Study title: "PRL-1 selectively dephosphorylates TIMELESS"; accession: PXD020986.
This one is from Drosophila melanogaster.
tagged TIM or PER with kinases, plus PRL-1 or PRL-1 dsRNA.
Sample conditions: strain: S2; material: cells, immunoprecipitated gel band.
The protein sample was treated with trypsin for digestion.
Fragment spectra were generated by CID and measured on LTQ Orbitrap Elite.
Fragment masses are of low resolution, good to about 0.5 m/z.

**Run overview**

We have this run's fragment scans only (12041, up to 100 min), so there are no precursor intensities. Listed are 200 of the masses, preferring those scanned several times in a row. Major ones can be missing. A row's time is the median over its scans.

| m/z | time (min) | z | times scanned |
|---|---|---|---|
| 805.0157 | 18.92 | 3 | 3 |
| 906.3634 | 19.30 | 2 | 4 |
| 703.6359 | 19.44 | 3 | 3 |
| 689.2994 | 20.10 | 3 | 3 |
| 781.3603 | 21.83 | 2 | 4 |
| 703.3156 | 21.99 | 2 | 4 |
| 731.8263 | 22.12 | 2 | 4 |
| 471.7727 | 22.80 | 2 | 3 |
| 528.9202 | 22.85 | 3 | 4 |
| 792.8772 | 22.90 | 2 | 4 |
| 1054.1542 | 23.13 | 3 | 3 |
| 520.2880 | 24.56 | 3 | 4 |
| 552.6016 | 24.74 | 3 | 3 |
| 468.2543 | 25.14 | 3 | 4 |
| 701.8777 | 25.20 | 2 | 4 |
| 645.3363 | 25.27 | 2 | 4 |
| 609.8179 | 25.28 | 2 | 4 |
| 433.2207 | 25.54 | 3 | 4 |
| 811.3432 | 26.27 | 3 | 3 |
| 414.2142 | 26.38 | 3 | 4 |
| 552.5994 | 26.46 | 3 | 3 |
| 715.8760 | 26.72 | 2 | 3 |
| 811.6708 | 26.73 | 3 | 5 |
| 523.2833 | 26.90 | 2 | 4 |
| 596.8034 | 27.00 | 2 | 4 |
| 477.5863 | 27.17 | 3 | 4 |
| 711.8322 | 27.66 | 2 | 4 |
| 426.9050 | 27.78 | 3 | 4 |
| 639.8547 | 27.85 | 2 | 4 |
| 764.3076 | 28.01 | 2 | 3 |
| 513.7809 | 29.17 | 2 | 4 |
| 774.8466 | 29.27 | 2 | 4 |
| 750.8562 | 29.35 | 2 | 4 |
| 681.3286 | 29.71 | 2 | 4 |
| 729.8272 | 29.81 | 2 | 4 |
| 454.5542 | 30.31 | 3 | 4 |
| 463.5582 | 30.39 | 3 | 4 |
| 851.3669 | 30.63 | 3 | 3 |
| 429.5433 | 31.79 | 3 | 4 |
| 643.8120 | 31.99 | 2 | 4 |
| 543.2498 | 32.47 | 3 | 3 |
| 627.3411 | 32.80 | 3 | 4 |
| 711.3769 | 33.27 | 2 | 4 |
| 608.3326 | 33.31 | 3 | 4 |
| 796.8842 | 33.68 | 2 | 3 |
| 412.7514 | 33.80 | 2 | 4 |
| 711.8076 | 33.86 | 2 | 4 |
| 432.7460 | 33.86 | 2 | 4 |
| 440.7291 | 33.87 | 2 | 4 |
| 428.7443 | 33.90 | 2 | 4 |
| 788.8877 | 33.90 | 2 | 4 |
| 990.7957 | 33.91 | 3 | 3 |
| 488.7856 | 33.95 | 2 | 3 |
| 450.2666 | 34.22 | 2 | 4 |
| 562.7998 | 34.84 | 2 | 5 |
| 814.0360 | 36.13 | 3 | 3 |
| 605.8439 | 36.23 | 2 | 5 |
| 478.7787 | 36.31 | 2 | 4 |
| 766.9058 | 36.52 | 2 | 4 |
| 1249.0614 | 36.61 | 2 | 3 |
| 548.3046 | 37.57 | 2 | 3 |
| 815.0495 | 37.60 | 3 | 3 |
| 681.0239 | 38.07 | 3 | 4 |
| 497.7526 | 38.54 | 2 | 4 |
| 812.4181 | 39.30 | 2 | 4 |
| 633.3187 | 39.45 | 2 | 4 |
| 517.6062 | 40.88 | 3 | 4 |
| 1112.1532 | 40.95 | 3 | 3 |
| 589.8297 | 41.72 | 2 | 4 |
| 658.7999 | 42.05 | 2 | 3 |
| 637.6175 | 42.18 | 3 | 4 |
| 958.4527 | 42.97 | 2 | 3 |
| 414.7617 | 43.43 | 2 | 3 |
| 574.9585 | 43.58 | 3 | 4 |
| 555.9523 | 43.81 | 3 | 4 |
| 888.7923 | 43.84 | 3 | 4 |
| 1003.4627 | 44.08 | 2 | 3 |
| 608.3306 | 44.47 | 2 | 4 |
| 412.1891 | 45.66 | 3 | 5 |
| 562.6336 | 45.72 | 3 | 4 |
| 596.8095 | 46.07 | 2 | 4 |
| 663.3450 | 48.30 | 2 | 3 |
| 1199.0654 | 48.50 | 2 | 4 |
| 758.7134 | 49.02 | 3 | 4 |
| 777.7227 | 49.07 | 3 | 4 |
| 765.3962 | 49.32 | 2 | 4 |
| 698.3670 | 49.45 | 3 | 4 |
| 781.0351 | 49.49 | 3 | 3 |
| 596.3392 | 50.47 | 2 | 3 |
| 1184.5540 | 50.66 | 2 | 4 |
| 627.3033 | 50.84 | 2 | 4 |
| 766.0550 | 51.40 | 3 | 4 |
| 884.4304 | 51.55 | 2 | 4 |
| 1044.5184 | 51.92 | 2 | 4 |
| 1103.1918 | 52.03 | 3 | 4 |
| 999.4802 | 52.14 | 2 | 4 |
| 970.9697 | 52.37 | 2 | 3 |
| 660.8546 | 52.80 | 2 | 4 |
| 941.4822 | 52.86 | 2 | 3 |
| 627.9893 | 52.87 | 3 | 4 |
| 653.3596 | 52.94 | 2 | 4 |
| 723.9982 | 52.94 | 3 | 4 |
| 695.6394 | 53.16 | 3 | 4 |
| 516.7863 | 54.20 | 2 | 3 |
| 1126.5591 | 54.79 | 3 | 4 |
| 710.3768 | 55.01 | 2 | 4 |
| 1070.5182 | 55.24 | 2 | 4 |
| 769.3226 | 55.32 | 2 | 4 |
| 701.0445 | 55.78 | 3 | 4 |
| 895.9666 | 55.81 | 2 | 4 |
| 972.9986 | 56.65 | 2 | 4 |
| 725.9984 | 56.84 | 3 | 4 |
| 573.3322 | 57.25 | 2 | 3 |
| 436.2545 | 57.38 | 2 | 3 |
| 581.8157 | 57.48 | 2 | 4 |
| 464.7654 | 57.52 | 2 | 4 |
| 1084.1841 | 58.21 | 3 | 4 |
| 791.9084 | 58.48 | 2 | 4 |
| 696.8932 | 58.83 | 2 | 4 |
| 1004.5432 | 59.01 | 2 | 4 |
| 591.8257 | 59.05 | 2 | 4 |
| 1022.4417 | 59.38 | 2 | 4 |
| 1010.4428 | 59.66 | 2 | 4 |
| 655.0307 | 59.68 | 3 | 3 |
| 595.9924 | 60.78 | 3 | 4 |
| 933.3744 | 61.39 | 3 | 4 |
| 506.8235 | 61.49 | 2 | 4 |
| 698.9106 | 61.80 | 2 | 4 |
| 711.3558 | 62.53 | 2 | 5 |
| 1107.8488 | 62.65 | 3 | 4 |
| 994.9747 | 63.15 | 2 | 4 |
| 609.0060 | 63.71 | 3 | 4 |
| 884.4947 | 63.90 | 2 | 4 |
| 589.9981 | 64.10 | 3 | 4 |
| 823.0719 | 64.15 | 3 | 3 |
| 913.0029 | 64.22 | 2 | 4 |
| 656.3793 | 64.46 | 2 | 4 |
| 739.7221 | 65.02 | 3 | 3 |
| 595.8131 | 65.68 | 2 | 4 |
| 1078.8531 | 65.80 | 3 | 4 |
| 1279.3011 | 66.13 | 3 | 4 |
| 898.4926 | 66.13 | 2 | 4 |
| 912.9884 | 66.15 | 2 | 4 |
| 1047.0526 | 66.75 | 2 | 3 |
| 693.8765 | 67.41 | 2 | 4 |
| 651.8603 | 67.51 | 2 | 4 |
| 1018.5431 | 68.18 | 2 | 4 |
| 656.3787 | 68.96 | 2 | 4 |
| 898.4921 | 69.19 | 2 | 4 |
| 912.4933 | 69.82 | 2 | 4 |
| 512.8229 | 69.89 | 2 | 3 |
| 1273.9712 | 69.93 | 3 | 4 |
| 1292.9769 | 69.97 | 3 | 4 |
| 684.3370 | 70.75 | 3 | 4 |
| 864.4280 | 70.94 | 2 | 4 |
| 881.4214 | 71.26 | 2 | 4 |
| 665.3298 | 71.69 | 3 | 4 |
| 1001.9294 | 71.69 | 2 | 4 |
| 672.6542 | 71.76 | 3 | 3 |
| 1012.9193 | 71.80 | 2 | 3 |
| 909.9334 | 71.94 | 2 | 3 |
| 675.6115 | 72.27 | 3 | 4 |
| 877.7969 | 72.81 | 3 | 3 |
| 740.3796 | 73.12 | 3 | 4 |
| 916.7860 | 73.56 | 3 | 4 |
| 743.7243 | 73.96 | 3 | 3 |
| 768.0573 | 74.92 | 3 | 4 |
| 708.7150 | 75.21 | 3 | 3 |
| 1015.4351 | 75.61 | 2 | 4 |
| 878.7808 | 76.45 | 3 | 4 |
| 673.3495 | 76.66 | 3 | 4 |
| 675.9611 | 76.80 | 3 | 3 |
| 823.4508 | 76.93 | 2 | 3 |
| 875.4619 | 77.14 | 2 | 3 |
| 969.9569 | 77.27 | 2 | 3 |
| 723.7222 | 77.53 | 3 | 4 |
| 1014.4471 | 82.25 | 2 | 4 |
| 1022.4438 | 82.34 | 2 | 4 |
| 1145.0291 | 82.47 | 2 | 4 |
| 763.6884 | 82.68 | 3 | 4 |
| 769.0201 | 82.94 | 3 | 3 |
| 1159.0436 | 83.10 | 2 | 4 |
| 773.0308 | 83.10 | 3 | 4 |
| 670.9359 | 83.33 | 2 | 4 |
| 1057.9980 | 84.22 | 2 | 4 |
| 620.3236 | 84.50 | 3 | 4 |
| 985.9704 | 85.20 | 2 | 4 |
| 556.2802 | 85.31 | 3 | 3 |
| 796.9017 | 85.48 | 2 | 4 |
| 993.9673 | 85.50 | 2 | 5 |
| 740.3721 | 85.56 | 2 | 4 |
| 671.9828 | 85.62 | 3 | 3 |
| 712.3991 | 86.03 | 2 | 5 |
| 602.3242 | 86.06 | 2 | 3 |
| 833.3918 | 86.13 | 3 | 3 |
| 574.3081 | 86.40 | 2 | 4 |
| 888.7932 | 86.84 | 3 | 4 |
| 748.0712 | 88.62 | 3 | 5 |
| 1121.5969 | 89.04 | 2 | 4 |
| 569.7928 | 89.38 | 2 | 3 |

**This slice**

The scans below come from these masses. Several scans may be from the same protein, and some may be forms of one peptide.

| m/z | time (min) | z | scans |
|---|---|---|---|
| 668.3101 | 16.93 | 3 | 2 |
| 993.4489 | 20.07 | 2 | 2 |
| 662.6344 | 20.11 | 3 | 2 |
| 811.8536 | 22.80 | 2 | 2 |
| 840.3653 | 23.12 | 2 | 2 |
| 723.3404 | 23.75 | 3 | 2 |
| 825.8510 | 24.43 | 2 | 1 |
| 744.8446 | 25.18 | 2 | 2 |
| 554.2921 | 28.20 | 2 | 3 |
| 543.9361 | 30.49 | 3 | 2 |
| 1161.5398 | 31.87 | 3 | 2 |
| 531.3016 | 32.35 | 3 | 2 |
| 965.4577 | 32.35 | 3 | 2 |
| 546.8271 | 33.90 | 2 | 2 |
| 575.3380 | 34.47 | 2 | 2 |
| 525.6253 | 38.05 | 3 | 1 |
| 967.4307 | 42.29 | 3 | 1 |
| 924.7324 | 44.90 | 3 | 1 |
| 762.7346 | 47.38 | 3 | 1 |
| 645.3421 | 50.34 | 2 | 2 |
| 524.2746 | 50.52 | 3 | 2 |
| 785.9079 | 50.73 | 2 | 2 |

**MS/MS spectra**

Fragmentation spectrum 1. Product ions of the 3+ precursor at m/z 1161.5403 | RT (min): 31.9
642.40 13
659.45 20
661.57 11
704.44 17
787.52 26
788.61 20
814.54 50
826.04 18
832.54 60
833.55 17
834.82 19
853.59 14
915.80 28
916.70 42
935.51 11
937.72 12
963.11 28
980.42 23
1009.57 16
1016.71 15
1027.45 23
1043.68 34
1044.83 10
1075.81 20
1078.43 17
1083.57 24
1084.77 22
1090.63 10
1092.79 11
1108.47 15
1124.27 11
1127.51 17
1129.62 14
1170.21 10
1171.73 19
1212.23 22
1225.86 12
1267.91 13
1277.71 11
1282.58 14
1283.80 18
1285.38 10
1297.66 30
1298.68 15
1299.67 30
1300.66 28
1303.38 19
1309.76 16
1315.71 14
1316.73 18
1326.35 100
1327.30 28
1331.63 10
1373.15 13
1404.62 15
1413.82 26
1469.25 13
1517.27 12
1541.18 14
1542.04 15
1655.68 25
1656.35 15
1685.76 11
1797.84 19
Assigned peaks: 659.45 [y5]; 704.44 [b6]; 787.52 [y6]; 814.54 [b7-H2O]; 832.54 [b7]; 833.55 [b7 M+1]; 963.11 [y15(2+) or b17-H2O(2+)]; 1043.68 [y8]; 1044.83 [y8 M+1]; 1075.81 [y17-H2O(2+)]; 1092.79 [b19(2+)]; 1171.73 [y9]; 1277.71 [y21(2+)]; 1297.66 [b12-H2O]; 1299.67 [y10]; 1300.66 [y10 M+1]; 1315.71 [b12]; 1326.35 [y22(2+)]
Top hit: ESTDRDQPSEGIQDQQQQLQQQQQQQEVR [confident]
Source protein: LP18708p (nocte, Q9W2U7)

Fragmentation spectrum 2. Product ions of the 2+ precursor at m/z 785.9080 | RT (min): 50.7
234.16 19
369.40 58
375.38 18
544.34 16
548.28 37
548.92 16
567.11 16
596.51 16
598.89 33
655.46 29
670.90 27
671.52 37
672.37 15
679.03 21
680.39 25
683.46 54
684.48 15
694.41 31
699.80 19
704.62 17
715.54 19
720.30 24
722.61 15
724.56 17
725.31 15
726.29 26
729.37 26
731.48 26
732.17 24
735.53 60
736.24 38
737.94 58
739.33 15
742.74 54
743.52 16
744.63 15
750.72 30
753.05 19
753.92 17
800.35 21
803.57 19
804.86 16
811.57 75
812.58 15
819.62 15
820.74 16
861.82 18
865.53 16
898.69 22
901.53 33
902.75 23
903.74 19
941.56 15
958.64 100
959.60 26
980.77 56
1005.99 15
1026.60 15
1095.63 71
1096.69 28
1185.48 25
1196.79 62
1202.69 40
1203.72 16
Assigned peaks: 234.16 [a2]; 369.40 [y3]; 375.38 [b3]; 548.28 [y9(2+)]; 596.51 [y5]; 598.89 [y10(2+)]; 655.46 [y11(2+)]; 683.46 [y6]; 684.48 [y6 M+1]; 811.57 [y7]; 812.58 [y7 M+1]; 941.56 [y8-NH3]; 958.64 [y8]; 959.60 [y8 M+1]; 1095.63 [y9]; 1096.69 [y9 M+1]; 1196.79 [y10]; 1202.69 [b10]; 1203.72 [b10 M+1]
Top hit: NFLTHFQSNLPPR [confident]
Source protein: LP18708p (nocte, Q9W2U7)

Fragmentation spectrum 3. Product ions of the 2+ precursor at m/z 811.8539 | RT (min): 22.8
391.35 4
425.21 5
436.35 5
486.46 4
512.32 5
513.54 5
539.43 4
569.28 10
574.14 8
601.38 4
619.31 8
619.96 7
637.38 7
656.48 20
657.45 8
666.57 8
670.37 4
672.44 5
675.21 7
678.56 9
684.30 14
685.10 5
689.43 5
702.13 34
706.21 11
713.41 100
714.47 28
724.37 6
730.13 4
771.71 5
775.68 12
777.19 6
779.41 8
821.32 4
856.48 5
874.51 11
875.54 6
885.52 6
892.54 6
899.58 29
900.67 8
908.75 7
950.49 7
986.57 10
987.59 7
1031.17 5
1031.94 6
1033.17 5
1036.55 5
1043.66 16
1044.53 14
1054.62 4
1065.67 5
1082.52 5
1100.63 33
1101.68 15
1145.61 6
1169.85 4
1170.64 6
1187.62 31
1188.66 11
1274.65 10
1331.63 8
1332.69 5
Assigned peaks: 425.21 [y3]; 436.35 [b5]; 512.32 [y4]; 569.28 [y5]; 619.31 [b8-H2O]; 637.38 [b8]; 656.48 [y6]; 657.45 [y6 M+1]; 666.57 [y15(2+)]; 702.13 [y16(2+)]; 713.41 [y7]; 714.47 [y7 M+1]; 724.37 [b9]; 892.54 [b11-H2O]; 899.58 [y9]; 900.67 [y9 M+1]; 986.57 [y10]; 987.59 [y10 M+1]; 1036.55 [b13-H2O]; 1043.66 [y11]; 1054.62 [b13]; 1082.52 [y12-H2O]; 1100.63 [y12]; 1101.68 [y12 M+1]; 1187.62 [y13]; 1188.66 [y13 M+1]; 1274.65 [y14]; 1331.63 [y15]; 1332.69 [y15 M+1]
Top hit: GYAGSSGGSSVGSGSSYR [confident]
Source protein: LP18708p (nocte, Q9W2U7)

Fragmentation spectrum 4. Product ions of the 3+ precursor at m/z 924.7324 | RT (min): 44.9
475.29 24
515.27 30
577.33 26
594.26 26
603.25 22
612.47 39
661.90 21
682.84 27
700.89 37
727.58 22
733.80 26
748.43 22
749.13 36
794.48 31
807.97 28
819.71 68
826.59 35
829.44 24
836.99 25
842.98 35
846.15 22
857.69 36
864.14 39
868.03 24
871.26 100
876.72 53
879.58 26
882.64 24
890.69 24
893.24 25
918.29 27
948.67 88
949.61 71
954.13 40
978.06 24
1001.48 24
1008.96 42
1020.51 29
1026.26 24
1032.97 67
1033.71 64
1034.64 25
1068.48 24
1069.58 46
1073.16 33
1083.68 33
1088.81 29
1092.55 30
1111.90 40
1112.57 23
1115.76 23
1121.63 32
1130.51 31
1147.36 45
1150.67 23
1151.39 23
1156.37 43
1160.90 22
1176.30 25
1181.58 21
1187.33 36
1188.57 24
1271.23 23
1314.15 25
Assigned peaks: 819.71 [y7]; 871.26 [y16(2+)]; 948.67 [y8]; 1156.37 [y22(2+)]; 1176.30 [b24-H2O(2+)]
Top hit: TSVSSAGDDVLGGSC[+57.0215]SSWAEQTDAEQK [fairly confident]
Source protein: LP18708p (nocte, Q9W2U7)

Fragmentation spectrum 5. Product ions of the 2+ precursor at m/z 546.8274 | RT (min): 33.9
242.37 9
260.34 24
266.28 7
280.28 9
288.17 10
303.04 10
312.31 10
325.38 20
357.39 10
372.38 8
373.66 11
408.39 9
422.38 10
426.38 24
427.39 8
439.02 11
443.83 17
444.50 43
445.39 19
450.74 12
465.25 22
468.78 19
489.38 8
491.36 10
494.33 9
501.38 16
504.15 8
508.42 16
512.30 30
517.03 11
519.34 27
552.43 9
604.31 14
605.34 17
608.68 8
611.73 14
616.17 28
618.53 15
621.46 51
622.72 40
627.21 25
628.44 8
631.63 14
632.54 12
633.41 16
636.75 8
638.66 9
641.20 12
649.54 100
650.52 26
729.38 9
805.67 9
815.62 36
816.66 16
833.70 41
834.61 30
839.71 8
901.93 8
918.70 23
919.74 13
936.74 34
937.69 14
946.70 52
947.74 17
Assigned peaks: 242.37 [y2-H2O]; 260.34 [y2]; 422.38 [b4]; 426.38 [y4-H2O]; 444.50 [y4]; 519.34 [b5-NH3]; 649.54 [b6]; 650.52 [b6 M+1]; 815.62 [b8-H2O]; 816.66 [b8-H2O M+1]; 833.70 [b8]; 839.71 [y8]; 918.70 [y9-H2O or a9]; 936.74 [y9]; 937.69 [y9 M+1]; 946.70 [b9]; 947.74 [b9 M+1]
Top hit: RPPANLPSLK [confident]
Source protein: LP18708p (nocte, Q9W2U7)

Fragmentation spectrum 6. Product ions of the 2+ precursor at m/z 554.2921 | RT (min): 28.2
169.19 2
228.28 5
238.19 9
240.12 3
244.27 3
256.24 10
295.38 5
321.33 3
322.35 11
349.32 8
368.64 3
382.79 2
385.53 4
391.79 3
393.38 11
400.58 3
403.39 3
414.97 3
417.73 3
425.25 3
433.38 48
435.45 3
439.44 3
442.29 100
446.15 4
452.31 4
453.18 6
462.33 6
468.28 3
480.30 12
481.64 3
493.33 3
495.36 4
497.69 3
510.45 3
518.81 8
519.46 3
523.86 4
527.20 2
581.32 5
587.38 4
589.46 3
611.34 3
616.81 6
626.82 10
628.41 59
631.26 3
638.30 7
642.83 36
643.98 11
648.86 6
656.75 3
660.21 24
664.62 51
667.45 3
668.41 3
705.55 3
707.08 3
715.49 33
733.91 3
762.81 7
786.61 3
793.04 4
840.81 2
Assigned peaks: 322.35 [b3]; 393.38 [b4]; 403.39 [y3]; 433.38 [y8-H2O(2+)]; 442.29 [y8(2+)]; 452.31 [a5]; 462.33 [b5-H2O]; 480.30 [b5]; 628.41 [y5]; 705.55 [b7]; 715.49 [y6]; 786.61 [y7]
Top hit: [-17.0265]-QLPASPQQQK [fairly confident]
Source protein: LP18708p (nocte, Q9W2U7)

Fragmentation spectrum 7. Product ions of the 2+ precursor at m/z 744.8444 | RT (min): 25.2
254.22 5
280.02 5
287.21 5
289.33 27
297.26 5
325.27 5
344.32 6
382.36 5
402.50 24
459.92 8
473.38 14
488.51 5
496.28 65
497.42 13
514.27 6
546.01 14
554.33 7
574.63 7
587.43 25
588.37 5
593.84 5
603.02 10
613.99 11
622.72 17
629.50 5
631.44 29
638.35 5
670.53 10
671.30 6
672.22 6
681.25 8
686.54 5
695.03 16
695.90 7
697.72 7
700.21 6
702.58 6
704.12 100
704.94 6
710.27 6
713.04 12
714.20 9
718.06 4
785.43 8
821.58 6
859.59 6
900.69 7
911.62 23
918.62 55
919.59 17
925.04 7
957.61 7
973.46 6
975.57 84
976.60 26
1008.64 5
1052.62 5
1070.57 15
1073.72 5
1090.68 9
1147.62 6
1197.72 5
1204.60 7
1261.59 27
Assigned peaks: 289.33 [y3]; 325.27 [b4-NH3]; 382.36 [b5-NH3]; 402.50 [y4]; 459.92 [y9(2+)]; 473.38 [y5]; 488.51 [y10(2+)]; 496.28 [b6-H2O]; 514.27 [b6]; 546.01 [y11(2+)]; 554.33 [b7-NH3]; 574.63 [y12(2+)]; 587.43 [y6]; 588.37 [y6 M+1]; 603.02 [y13(2+)]; 631.44 [y14(2+)]; 821.58 [y8]; 900.69 [y9-H2O]; 918.62 [y9]; 919.59 [y9 M+1]; 957.61 [y10-H2O]; 975.57 [y10]; 976.60 [y10 M+1]; 1070.57 [b12-NH3]; 1073.72 [y11-NH3]; 1090.68 [y11]; 1147.62 [y12]; 1204.60 [y13]; 1261.59 [y14]
Top hit: QVGGGN[+0.9840]GPSM[+15.9949]NALGGR [leaning]; else QVGGGN[+0.9840]GP[+15.9949]SMNALGGR [doubtful]
Source protein: LP18708p (nocte, Q9W2U7)

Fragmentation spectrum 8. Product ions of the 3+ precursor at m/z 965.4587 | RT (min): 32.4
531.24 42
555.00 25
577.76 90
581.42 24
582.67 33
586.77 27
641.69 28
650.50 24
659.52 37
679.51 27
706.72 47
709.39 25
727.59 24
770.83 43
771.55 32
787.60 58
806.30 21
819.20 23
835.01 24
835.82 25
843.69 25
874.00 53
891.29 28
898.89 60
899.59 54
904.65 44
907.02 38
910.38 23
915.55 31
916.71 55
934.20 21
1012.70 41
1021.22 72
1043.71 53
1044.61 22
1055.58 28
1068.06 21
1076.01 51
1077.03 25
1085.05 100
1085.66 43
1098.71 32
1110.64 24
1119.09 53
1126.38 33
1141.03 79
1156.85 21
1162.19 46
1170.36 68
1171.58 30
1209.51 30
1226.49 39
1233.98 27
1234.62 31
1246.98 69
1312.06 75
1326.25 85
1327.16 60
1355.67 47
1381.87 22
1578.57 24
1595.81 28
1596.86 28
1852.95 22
Against scan 1, the neutral mass is about 588.24 Da lighter. Shared peaks include scan 1's y5, y6, y8 and y22(2+). Moved by the same mass: scan 1's b12 to 727.59 (b7 here).
Assigned peaks: 531.24 [y4]; 586.77 [y9(2+)]; 650.50 [y10(2+)]; 659.52 [y5]; 709.39 [b7-H2O]; 727.59 [b7]; 770.83 [y12(2+)]; 787.60 [y6]; 835.01 [y13(2+)]; 898.89 [y14(2+)]; 915.55 [y7]; 1043.71 [y8]; 1044.61 [y8 M+1]; 1098.71 [b10]; 1141.03 [y18(2+)]; 1226.49 [b11]; 1246.98 [b21(2+)]; 1326.25 [y22(2+)]; 1595.81 [b14]; 1596.86 [b14 M+1]
Top hit: DQPSEGIQDQQQQLQQQQQQQEVR [confident]
Source protein: LP18708p (nocte, Q9W2U7)

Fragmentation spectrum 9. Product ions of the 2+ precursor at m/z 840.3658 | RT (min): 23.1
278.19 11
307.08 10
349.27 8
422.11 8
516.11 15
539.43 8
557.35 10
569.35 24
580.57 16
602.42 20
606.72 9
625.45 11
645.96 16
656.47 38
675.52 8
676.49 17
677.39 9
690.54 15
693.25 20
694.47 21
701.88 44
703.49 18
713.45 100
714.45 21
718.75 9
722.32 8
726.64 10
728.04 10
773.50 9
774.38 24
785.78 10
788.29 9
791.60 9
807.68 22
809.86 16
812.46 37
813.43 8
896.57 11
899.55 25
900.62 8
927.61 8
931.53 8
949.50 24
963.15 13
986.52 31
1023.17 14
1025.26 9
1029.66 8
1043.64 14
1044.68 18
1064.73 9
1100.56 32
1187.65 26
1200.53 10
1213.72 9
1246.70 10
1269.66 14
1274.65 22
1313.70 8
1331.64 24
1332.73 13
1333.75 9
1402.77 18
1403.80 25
Compared with scan 3, this peptide measures about 57.02 Da heavier. Shared peaks include scan 3's y9, y10, y11, y12, y13, y14, y15 and y16(2+). Moved by the same mass: that scan's b8 to 694.47.
Assigned peaks: 278.19 [b2]; 349.27 [b3]; 569.35 [y5]; 656.47 [y6]; 694.47 [b8]; 701.88 [y16(2+)]; 713.45 [y7]; 714.45 [y7 M+1]; 812.46 [y8]; 813.43 [y8 M+1]; 899.55 [y9]; 900.62 [y9 M+1]; 949.50 [b11-H2O]; 986.52 [y10]; 1043.64 [y11]; 1100.56 [y12]; 1187.65 [y13]; 1274.65 [y14]; 1313.70 [y15-H2O]; 1331.64 [y15]; 1332.73 [y15 M+1]; 1402.77 [y16]
Top hit: [+57.0215]-GYAGSSGGSSVGSGSSYR [leaning]
Source protein: LP18708p (nocte, Q9W2U7), if the peptide is right

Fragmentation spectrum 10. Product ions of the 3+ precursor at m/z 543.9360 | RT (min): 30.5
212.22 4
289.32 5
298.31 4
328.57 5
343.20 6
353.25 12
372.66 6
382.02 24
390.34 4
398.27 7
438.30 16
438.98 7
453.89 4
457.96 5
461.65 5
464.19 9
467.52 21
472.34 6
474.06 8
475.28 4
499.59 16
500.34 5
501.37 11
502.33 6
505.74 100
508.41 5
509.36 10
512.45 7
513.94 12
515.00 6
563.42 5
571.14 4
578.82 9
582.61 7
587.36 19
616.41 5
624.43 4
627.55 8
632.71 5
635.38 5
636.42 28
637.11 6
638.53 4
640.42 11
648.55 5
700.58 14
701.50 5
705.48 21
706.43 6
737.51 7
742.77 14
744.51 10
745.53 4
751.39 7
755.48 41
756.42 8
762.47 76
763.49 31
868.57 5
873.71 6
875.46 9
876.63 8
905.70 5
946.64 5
Assigned peaks: 353.25 [y6(2+)]; 382.02 [y7(2+)]; 390.34 [y3]; 438.30 [y8(2+)]; 467.52 [y13(3+)]; 474.06 [y9(2+)]; 501.37 [y4-H2O]; 505.74 [y14(3+)]; 578.82 [y11(2+)]; 587.36 [b5]; 627.55 [y12-H2O(2+)]; 636.42 [y12(2+)]; 648.55 [y5]; 700.58 [y13(2+)]; 705.48 [y6]; 706.43 [y6 M+1]; 742.77 [b14(2+)]; 755.48 [b7]; 756.42 [b7 M+1]; 762.47 [y7]; 763.49 [y7 M+1]; 868.57 [b8]; 875.46 [y8]; 946.64 [y9]
Top hit: DDKDLPALGGEEKDK [confident]
Source protein: LP18708p (nocte, Q9W2U7)

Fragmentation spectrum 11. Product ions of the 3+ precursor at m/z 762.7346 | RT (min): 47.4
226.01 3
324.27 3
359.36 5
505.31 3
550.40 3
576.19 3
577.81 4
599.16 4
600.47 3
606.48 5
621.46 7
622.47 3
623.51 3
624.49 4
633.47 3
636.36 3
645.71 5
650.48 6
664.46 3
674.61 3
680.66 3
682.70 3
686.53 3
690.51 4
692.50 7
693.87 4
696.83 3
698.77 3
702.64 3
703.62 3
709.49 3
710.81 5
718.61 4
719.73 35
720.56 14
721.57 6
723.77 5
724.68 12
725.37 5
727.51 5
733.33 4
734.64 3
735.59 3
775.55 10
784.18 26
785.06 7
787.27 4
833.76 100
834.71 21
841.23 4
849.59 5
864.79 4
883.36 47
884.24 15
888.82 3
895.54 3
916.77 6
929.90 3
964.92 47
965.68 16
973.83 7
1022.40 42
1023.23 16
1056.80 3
Assigned peaks: 359.36 [b3]; 606.48 [y10(2+)]; 621.46 [b5]; 622.47 [b5 M+1]; 719.73 [y12(2+)]; 724.68 [y18(3+)]; 784.18 [y13(2+)]; 833.76 [y14(2+)]; 849.59 [b7]; 883.36 [y15(2+)]; 964.92 [y16(2+)]; 1022.40 [y17(2+)]; 1056.80 [b18(2+)]
Top hit: DKDYVVEPEVAQMQRPIIR [confident]
Source protein: LP18708p (nocte, Q9W2U7)

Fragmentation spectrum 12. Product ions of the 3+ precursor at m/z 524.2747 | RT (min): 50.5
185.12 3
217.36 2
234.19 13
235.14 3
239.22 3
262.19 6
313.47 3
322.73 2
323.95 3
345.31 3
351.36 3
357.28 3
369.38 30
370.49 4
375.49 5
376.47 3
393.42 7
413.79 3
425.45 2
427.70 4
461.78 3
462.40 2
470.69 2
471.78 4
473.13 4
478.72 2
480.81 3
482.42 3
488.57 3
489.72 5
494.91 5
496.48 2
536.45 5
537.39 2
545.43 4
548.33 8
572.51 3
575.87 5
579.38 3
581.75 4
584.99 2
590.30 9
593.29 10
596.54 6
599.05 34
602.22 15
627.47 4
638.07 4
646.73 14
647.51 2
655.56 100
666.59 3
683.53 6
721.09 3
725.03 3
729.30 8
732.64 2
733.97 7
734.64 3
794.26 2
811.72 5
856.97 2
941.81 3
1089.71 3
The same neutral mass as scan 2, at another charge and at about the same time. The peaks in common include that scan's b3, y3, y5, y6, y7, y9(2+), y10(2+) and y11(2+).
Assigned peaks: 234.19 [a2]; 262.19 [b2]; 369.38 [y3]; 370.49 [y3 M+1]; 375.49 [b3]; 482.42 [y4]; 488.57 [b8(2+)]; 545.43 [b9(2+)]; 548.33 [y9(2+)]; 590.30 [y10-H2O(2+) or y10-NH3(2+)]; 593.29 [b10-H2O(2+) or b10-NH3(2+)]; 596.54 [y5]; 599.05 [y10(2+)]; 602.22 [b10(2+)]; 646.73 [y11-H2O(2+)]; 655.56 [y11(2+)]; 683.53 [y6]; 811.72 [y7]; 1089.71 [b9]
Top hit: NFLTHFQSNLPPR [confident]
Source protein: LP18708p (nocte, Q9W2U7)

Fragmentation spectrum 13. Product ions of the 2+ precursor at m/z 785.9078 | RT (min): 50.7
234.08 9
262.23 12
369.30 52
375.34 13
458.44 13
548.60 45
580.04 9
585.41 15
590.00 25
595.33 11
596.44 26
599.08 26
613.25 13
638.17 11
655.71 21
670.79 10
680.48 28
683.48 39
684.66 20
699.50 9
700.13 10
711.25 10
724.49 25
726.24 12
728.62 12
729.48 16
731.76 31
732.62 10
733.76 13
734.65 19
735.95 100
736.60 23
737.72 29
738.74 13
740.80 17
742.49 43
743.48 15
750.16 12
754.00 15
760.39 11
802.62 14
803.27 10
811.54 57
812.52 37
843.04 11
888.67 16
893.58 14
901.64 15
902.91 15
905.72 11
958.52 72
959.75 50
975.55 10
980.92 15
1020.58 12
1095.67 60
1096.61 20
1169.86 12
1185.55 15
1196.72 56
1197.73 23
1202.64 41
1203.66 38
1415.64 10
The same precursor as scan 2 and at about the same time. Shared peaks include that scan's y6, y7, y8, y9, y9(2+), y10, y10(2+) and y11(2+).
Assigned peaks: 262.23 [b2]; 369.30 [y3]; 375.34 [b3]; 548.60 [y9(2+)]; 585.41 [a5]; 595.33 [b5-H2O]; 596.44 [y5]; 599.08 [y10(2+)]; 613.25 [b5]; 655.71 [y11(2+)]; 683.48 [y6]; 684.66 [y6 M+1]; 742.49 [b6-H2O]; 743.48 [b6-H2O M+1]; 760.39 [b6]; 811.54 [y7]; 812.52 [y7 M+1]; 958.52 [y8]; 975.55 [b8]; 1095.67 [y9]; 1096.61 [y9 M+1]; 1185.55 [b10-NH3]; 1196.72 [y10]; 1197.73 [y10 M+1]; 1202.64 [b10]; 1203.66 [b10 M+1]
Top hit: NFLTHFQSNLPPR [confident]
Source protein: LP18708p (nocte, Q9W2U7)

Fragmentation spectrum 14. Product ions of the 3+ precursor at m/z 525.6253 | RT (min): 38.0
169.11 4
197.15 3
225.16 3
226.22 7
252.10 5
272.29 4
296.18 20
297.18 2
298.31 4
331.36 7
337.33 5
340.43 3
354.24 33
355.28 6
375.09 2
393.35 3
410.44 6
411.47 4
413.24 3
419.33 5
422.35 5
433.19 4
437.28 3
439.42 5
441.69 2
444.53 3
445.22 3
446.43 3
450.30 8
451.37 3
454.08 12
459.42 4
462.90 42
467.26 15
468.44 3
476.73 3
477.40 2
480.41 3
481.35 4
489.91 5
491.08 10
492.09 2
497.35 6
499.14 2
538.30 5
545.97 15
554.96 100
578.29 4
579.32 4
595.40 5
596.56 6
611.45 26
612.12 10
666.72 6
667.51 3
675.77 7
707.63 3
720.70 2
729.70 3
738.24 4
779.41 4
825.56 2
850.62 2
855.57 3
Assigned peaks: 226.22 [b2]; 331.36 [y3]; 354.24 [b3]; 355.28 [b3 M+1]; 419.33 [y8(2+)]; 450.30 [b4-NH3]; 451.37 [b4-NH3 M+1]; 454.08 [y9-H2O(2+)]; 459.42 [y4]; 462.90 [y9(2+)]; 467.26 [b4]; 468.44 [b4 M+1]; 538.30 [b5]; 545.97 [y11-H2O(2+)]; 554.96 [y11(2+)]; 596.56 [y5]; 611.45 [y12(2+)]
Top hit: [-17.0265]-QNQLALSAGLHKPSK [confident]
Source protein: LP18708p (nocte, Q9W2U7)

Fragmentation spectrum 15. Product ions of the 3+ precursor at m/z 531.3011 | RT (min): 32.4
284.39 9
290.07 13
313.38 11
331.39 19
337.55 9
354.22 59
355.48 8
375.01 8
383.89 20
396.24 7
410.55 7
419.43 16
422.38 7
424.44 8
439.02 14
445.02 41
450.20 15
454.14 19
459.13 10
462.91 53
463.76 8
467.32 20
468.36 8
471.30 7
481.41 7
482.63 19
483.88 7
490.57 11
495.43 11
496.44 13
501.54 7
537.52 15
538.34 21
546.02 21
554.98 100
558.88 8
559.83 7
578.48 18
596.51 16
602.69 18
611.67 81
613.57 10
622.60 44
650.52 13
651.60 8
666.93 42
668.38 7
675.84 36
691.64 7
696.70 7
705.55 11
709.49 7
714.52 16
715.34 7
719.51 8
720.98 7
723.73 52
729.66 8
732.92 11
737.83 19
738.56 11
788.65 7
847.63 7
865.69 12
Compared with scan 14, the neutral mass is about 17.03 Da heavier. Shared peaks include that scan's y3, y5, y8(2+), y9(2+), y11(2+) and y12(2+).
Assigned peaks: 331.39 [y3]; 354.22 [b3-NH3]; 355.48 [y6(2+)]; 383.89 [y7(2+)]; 410.55 [y8-H2O(2+)]; 419.43 [y8(2+)]; 462.91 [y9(2+)]; 467.32 [b4-NH3]; 468.36 [b4-NH3 M+1]; 538.34 [b5-NH3]; 554.98 [y11(2+)]; 578.48 [y5-H2O]; 596.51 [y5]; 611.67 [y12(2+)]; 622.60 [b12-H2O(2+)]; 650.52 [b6-H2O]; 668.38 [b6]; 675.84 [y13(2+)]; 691.64 [y6-H2O]; 709.49 [y6]; 723.73 [b14(2+)]; 732.92 [y14(2+)]
Top hit: QNQLALSAGLHKPSK [confident]
Source protein: LP18708p (nocte, Q9W2U7)

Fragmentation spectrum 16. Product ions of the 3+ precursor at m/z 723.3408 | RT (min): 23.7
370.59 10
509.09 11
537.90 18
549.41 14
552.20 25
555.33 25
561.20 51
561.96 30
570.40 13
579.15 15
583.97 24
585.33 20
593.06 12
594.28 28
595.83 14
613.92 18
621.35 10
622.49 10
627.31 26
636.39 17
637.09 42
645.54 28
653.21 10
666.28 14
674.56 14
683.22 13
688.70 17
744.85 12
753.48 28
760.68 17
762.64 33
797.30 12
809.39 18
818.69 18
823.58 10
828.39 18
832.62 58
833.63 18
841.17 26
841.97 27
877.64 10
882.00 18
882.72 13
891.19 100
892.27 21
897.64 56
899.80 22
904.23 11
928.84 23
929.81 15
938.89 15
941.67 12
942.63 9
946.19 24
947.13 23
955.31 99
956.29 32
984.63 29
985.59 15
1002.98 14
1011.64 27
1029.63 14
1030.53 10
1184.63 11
Assigned peaks: 561.20 [y10(2+)]; 593.06 [b10(2+)]; 621.35 [b5-H2O]; 636.39 [b11(2+)]; 645.54 [y6]; 760.68 [y7]; 762.64 [b13(2+)]; 832.62 [b15-H2O(2+)]; 891.19 [b16(2+)]; 897.64 [y8]; 955.31 [b17(2+)]; 984.63 [y9]; 985.59 [y9 M+1]; 1011.64 [b18(2+)]; 1184.63 [b10]
Top hit: HREESFSSSHSHDSAVQIK [confident]
Source protein: LP18708p (nocte, Q9W2U7)

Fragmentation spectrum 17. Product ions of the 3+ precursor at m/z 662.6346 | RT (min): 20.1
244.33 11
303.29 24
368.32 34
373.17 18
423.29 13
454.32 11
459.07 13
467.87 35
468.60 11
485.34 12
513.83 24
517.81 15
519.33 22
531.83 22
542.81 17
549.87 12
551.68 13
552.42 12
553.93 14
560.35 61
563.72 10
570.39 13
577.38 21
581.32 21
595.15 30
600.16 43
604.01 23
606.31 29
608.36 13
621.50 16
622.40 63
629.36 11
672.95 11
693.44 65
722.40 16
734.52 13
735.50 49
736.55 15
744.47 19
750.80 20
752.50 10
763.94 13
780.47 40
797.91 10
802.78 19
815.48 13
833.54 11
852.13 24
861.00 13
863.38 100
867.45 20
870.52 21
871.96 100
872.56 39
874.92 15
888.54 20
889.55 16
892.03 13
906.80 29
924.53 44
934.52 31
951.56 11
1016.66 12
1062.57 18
Assigned peaks: 303.29 [y2]; 368.32 [b7(2+)]; 423.29 [b4]; 467.87 [b9(2+)]; 519.33 [y4]; 531.83 [b10(2+)]; 560.35 [b11(2+)]; 604.01 [b12(2+)]; 606.31 [y5]; 622.40 [b6]; 693.44 [y6]; 734.52 [b15(2+)]; 735.50 [b7]; 736.55 [b7 M+1]; 780.47 [y7]; 863.38 [b8]; 867.45 [y8]; 906.80 [b18(2+)]; 924.53 [y9]; 934.52 [b9]; 1062.57 [b10]
Top hit: [-17.0265]-QHSSAQLQAQGSSSSTDQR [confident]
Source protein: LP18708p (nocte, Q9W2U7)

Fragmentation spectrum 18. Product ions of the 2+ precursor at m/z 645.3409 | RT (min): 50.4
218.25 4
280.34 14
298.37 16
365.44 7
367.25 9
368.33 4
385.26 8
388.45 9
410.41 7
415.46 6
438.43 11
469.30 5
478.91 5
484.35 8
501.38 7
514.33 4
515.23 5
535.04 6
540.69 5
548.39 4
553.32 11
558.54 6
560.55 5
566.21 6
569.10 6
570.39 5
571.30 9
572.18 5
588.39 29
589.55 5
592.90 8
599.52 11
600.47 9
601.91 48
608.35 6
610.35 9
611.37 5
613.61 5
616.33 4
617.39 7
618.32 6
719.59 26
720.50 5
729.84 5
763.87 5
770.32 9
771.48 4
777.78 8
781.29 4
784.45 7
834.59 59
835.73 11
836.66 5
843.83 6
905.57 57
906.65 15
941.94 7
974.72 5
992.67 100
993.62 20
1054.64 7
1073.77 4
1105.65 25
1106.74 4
Assigned peaks: 218.25 [y2]; 280.34 [b3-H2O]; 298.37 [b3]; 367.25 [b4-H2O]; 385.26 [b4]; 388.45 [y4]; 438.43 [b5-H2O]; 484.35 [y5-NH3]; 501.38 [y5]; 553.32 [b6-H2O or y11(2+)]; 570.39 [y6-H2O]; 571.30 [b6]; 588.39 [y6]; 589.55 [y6 M+1]; 601.91 [y12(2+)]; 719.59 [y7]; 720.50 [y7 M+1]; 834.59 [y8]; 835.73 [y8 M+1]; 905.57 [y9]; 906.65 [y9 M+1]; 974.72 [y10-H2O]; 992.67 [y10]; 993.62 [y10 M+1]; 1054.64 [b11-H2O]; 1105.65 [y11]; 1106.74 [y11 M+1]
Top hit: SPLSADMSLGLAK [confident]
Source protein: LP18708p (nocte, Q9W2U7)

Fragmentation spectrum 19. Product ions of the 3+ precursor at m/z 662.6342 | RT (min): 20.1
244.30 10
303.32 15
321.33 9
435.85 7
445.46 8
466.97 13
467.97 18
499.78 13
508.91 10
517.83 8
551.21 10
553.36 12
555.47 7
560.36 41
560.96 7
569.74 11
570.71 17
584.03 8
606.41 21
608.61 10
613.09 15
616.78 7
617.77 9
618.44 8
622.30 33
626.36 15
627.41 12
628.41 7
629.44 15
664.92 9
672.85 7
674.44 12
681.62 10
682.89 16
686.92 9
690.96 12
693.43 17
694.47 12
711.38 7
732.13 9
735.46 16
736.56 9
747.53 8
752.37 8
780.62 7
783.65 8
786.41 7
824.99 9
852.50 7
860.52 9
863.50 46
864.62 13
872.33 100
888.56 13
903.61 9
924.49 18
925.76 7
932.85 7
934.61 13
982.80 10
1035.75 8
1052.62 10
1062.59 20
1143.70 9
Same precursor as scan 17 and at about the same time. Shared peaks include that scan's b9(2+), b10, b11(2+), y2, y5, y6, y7 and y9.
Assigned peaks: 303.32 [y2]; 467.97 [b9(2+)]; 560.36 [b11(2+)]; 606.41 [y5]; 622.30 [b6]; 626.36 [y12(2+)]; 682.89 [y13(2+)]; 690.96 [b14(2+)]; 693.43 [y6]; 735.46 [b7]; 736.56 [b7 M+1]; 780.62 [y7]; 863.50 [b8]; 864.62 [b8 M+1]; 924.49 [y9]; 934.61 [b9]; 1052.62 [y10]; 1062.59 [b10]
Top hit: [-17.0265]-QHSSAQLQAQGSSSSTDQR [confident]
Source protein: LP18708p (nocte, Q9W2U7)

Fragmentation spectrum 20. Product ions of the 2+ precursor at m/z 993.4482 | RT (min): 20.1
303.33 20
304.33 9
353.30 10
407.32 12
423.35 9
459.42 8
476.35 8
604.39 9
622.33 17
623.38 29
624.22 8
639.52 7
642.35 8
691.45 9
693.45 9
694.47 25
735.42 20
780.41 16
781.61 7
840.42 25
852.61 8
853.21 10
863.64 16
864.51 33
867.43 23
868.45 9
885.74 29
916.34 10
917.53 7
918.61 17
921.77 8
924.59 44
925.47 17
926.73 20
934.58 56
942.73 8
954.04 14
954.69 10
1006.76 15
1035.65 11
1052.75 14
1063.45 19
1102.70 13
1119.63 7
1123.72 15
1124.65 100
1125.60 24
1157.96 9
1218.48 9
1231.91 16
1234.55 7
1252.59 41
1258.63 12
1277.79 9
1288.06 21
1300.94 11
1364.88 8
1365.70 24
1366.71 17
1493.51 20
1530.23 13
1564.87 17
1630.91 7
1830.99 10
The same neutral mass as scan 17, in a different charge state and at about the same time. Shared peaks include scan 17's b7, b8, b9, y2, y6, y7, y8 and y9.
Assigned peaks: 303.33 [y2]; 423.35 [b4]; 476.35 [b5-H2O]; 604.39 [b6-H2O]; 622.33 [b6]; 693.45 [y6]; 735.42 [b7]; 780.41 [y7]; 863.64 [b8]; 867.43 [y8]; 868.45 [y8 M+1]; 924.59 [y9]; 925.47 [y9 M+1]; 934.58 [b9]; 1119.63 [b11]; 1123.72 [y11]; 1234.55 [y12-NH3]; 1364.88 [y13]
Top hit: [-17.0265]-QHSSAQLQAQGSSSSTDQR [confident]
Source protein: LP18708p (nocte, Q9W2U7)

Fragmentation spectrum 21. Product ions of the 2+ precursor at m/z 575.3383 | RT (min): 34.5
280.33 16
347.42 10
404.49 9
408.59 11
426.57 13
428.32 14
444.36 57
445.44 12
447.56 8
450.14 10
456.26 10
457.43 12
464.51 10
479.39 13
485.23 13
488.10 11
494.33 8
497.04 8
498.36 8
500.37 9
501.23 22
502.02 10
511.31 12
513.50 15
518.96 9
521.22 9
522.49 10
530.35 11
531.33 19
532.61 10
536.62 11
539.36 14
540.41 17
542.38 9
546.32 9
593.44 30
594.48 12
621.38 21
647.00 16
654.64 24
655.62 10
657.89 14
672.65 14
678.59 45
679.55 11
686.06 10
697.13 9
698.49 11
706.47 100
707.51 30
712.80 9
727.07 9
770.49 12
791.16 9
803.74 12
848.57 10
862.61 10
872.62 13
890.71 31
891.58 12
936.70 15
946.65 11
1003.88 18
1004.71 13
Compared with scan 5, the neutral mass is about 57.02 Da heavier. The peaks in common include scan 5's y4 and y9. Moved by the same mass: scan 5's b4 to 479.39, b6 to 706.47, b8 to 890.71.
Assigned peaks: 347.42 [y3]; 444.36 [y4]; 445.44 [y4 M+1]; 479.39 [b4]; 540.41 [y5-NH3]; 593.44 [b5]; 594.48 [b5 M+1]; 706.47 [b6]; 707.51 [b6 M+1]; 872.62 [b8-H2O]; 890.71 [b8]; 891.58 [b8 M+1]; 936.70 [y9]
Top hit: [+57.0215]-RPPANLPSLK [leaning]
Source protein: LP18708p (nocte, Q9W2U7), if the peptide is right

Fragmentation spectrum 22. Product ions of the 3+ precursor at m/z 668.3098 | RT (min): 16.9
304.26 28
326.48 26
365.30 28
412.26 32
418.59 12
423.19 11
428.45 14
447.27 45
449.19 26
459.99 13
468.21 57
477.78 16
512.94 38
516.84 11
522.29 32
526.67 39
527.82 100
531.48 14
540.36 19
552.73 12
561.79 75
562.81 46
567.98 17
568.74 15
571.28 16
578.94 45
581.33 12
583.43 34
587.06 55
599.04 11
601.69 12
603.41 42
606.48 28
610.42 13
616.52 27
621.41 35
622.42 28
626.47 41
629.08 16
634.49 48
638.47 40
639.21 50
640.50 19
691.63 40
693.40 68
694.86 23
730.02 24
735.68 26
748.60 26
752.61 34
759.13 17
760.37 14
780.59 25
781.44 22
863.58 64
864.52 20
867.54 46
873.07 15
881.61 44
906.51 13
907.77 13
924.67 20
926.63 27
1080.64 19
Against scan 17, the neutral mass is about 17.03 Da heavier. The peaks in common include that scan's y5, y6, y7, y8 and y9. Shifted by that mass, divided by the ion's charge: that scan's b7 to 752.61, b10(2+) to 540.36.
Assigned peaks: 526.67 [y10(2+)]; 531.48 [b10-H2O(2+)]; 540.36 [b10(2+)]; 606.48 [y5]; 621.41 [b6-H2O]; 626.47 [y12(2+)]; 693.40 [y6]; 752.61 [b7]; 780.59 [y7]; 867.54 [y8]; 924.67 [y9]
Top hit: QHSSAQLQAQGSSSSTDQR [confident]
Source protein: LP18708p (nocte, Q9W2U7)

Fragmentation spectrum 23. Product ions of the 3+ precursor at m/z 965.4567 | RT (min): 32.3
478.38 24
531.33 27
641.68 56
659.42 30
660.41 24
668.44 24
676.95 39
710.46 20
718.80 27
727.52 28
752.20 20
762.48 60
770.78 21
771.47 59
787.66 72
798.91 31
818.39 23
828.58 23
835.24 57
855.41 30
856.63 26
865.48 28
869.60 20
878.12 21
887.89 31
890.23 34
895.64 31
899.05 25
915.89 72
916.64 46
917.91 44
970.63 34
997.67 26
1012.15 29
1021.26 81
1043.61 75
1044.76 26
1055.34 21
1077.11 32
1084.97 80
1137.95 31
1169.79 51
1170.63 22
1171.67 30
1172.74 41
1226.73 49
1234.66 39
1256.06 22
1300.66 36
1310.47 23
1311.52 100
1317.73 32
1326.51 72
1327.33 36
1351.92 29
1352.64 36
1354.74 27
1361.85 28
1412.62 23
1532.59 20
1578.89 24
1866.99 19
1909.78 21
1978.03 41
The same precursor as scan 8 and at about the same time. Recurring here: that scan's y4, y5, y6, y7, y8, y13(2+), y14(2+) and y22(2+).
Assigned peaks: 531.33 [y4]; 659.42 [y5]; 710.46 [b7-NH3]; 727.52 [b7]; 787.66 [y6]; 835.24 [y13(2+)]; 855.41 [b8]; 899.05 [y14(2+)]; 915.89 [y7]; 917.91 [b16-H2O(2+)]; 970.63 [b9]; 1043.61 [y8]; 1044.76 [y8 M+1]; 1084.97 [y17(2+)]; 1169.79 [y19(2+)]; 1171.67 [y9]; 1226.73 [b11]; 1311.52 [b22(2+)]; 1326.51 [y22(2+)]; 1351.92 [b23-H2O(2+)]; 1354.74 [b12]; 1578.89 [b14-NH3]
Top hit: DQPSEGIQDQQQQLQQQQQQQEVR [confident]
Source protein: LP18708p (nocte, Q9W2U7)

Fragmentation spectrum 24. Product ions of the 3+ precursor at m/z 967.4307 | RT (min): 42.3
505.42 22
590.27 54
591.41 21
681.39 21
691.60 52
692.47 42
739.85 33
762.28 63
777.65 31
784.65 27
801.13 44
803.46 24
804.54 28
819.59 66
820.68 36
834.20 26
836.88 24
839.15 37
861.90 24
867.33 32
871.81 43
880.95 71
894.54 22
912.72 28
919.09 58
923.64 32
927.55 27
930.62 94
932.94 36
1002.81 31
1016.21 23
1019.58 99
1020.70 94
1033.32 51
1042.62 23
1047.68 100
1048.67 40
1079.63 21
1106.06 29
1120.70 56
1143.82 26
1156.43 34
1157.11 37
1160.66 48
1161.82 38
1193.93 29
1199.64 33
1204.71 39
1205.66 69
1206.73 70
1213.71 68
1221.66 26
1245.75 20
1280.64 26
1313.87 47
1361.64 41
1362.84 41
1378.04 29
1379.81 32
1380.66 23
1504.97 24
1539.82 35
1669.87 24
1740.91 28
Assigned peaks: 590.27 [y5]; 591.41 [y5 M+1]; 681.39 [b15(2+)]; 691.60 [y6]; 819.59 [y7]; 820.68 [y7 M+1]; 861.90 [y16-H2O(2+)]; 927.55 [y17(2+)]; 1019.58 [y9]; 1047.68 [b11]; 1048.67 [b11 M+1]; 1120.70 [y21(2+)]; 1156.43 [y22(2+) or b23(2+)]; 1160.66 [b12]; 1161.82 [b12 M+1]; 1199.64 [y23(2+)]; 1205.66 [y10]; 1213.71 [b24(2+)]; 1313.87 [b26(2+)]; 1361.64 [b15]; 1378.04 [b27(2+) or y27-H2O(2+)]; 1379.81 [y12]; 1380.66 [y12 M+1]; 1539.82 [y13]; 1740.91 [y16]
Top hit: KTSVSSAGDDVLGGSC[+57.0215]SSWAEQTDAEQK [confident]
Source protein: LP18708p (nocte, Q9W2U7)

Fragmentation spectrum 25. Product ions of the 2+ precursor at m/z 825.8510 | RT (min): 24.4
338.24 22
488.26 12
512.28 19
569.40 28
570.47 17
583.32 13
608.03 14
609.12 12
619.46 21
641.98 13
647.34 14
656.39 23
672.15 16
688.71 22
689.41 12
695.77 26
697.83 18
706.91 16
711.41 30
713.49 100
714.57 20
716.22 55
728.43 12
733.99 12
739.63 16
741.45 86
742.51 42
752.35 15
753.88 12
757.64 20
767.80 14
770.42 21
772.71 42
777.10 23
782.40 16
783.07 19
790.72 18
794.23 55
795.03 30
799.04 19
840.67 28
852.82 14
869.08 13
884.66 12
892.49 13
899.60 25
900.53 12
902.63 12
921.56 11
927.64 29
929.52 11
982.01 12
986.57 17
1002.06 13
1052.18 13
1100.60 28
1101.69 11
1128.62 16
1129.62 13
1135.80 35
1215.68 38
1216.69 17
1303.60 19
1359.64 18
Assigned peaks: -
Top hit: not identified

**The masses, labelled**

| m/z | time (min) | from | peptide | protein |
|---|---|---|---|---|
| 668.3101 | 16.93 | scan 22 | QHSSAQLQAQGSSSSTDQR | nocte |
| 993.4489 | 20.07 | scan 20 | [-17.0265]-QHSSAQLQAQGSSSSTDQR | nocte |
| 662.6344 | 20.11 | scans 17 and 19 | [-17.0265]-QHSSAQLQAQGSSSSTDQR | nocte |
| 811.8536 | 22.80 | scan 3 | GYAGSSGGSSVGSGSSYR | nocte |
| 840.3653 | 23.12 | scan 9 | [+57.0215]-GYAGSSGGSSVGSGSSYR (uncertain) | nocte, if the peptide is right |
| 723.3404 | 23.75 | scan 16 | HREESFSSSHSHDSAVQIK | nocte |
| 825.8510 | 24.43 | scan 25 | no label | - |
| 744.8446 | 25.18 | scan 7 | QVGGGN[+0.9840]GPSM[+15.9949]NALGGR (site uncertain) | nocte |
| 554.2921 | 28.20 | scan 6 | [-17.0265]-QLPASPQQQK | nocte |
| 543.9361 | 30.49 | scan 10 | DDKDLPALGGEEKDK | nocte |
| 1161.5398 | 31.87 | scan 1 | ESTDRDQPSEGIQDQQQQLQQQQQQQEVR | nocte |
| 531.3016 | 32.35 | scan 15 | QNQLALSAGLHKPSK | nocte |
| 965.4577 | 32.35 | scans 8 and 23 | DQPSEGIQDQQQQLQQQQQQQEVR | nocte |
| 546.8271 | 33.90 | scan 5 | RPPANLPSLK | nocte |
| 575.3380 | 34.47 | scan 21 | [+57.0215]-RPPANLPSLK (uncertain) | nocte, if the peptide is right |
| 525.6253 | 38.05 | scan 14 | [-17.0265]-QNQLALSAGLHKPSK | nocte |
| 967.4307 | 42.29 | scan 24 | KTSVSSAGDDVLGGSC[+57.0215]SSWAEQTDAEQK | nocte |
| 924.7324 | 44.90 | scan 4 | TSVSSAGDDVLGGSC[+57.0215]SSWAEQTDAEQK | nocte |
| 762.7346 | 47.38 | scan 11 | DKDYVVEPEVAQMQRPIIR | nocte |
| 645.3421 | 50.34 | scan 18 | SPLSADMSLGLAK | nocte |
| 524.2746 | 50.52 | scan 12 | NFLTHFQSNLPPR | nocte |
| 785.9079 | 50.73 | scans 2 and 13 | NFLTHFQSNLPPR | nocte |

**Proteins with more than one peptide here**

- Scans 1, 2, 3, 4, 5, 6, 7, 8, 10, 11, 12, 13, 14, 15, 16, 17, 18, 19, 20, 22, 23 and 24: 15 peptides of LP18708p (nocte, Q9W2U7). These scans cover residues 60-69, 533-551, 597-615, 629-657, 810-822, 941-968, 973-991, 1012-1021, 1090-1107, 1252-1281, 2077-2089 and 2130-2145 of its 2309 residues. Scans 9 and 21 may belong here too.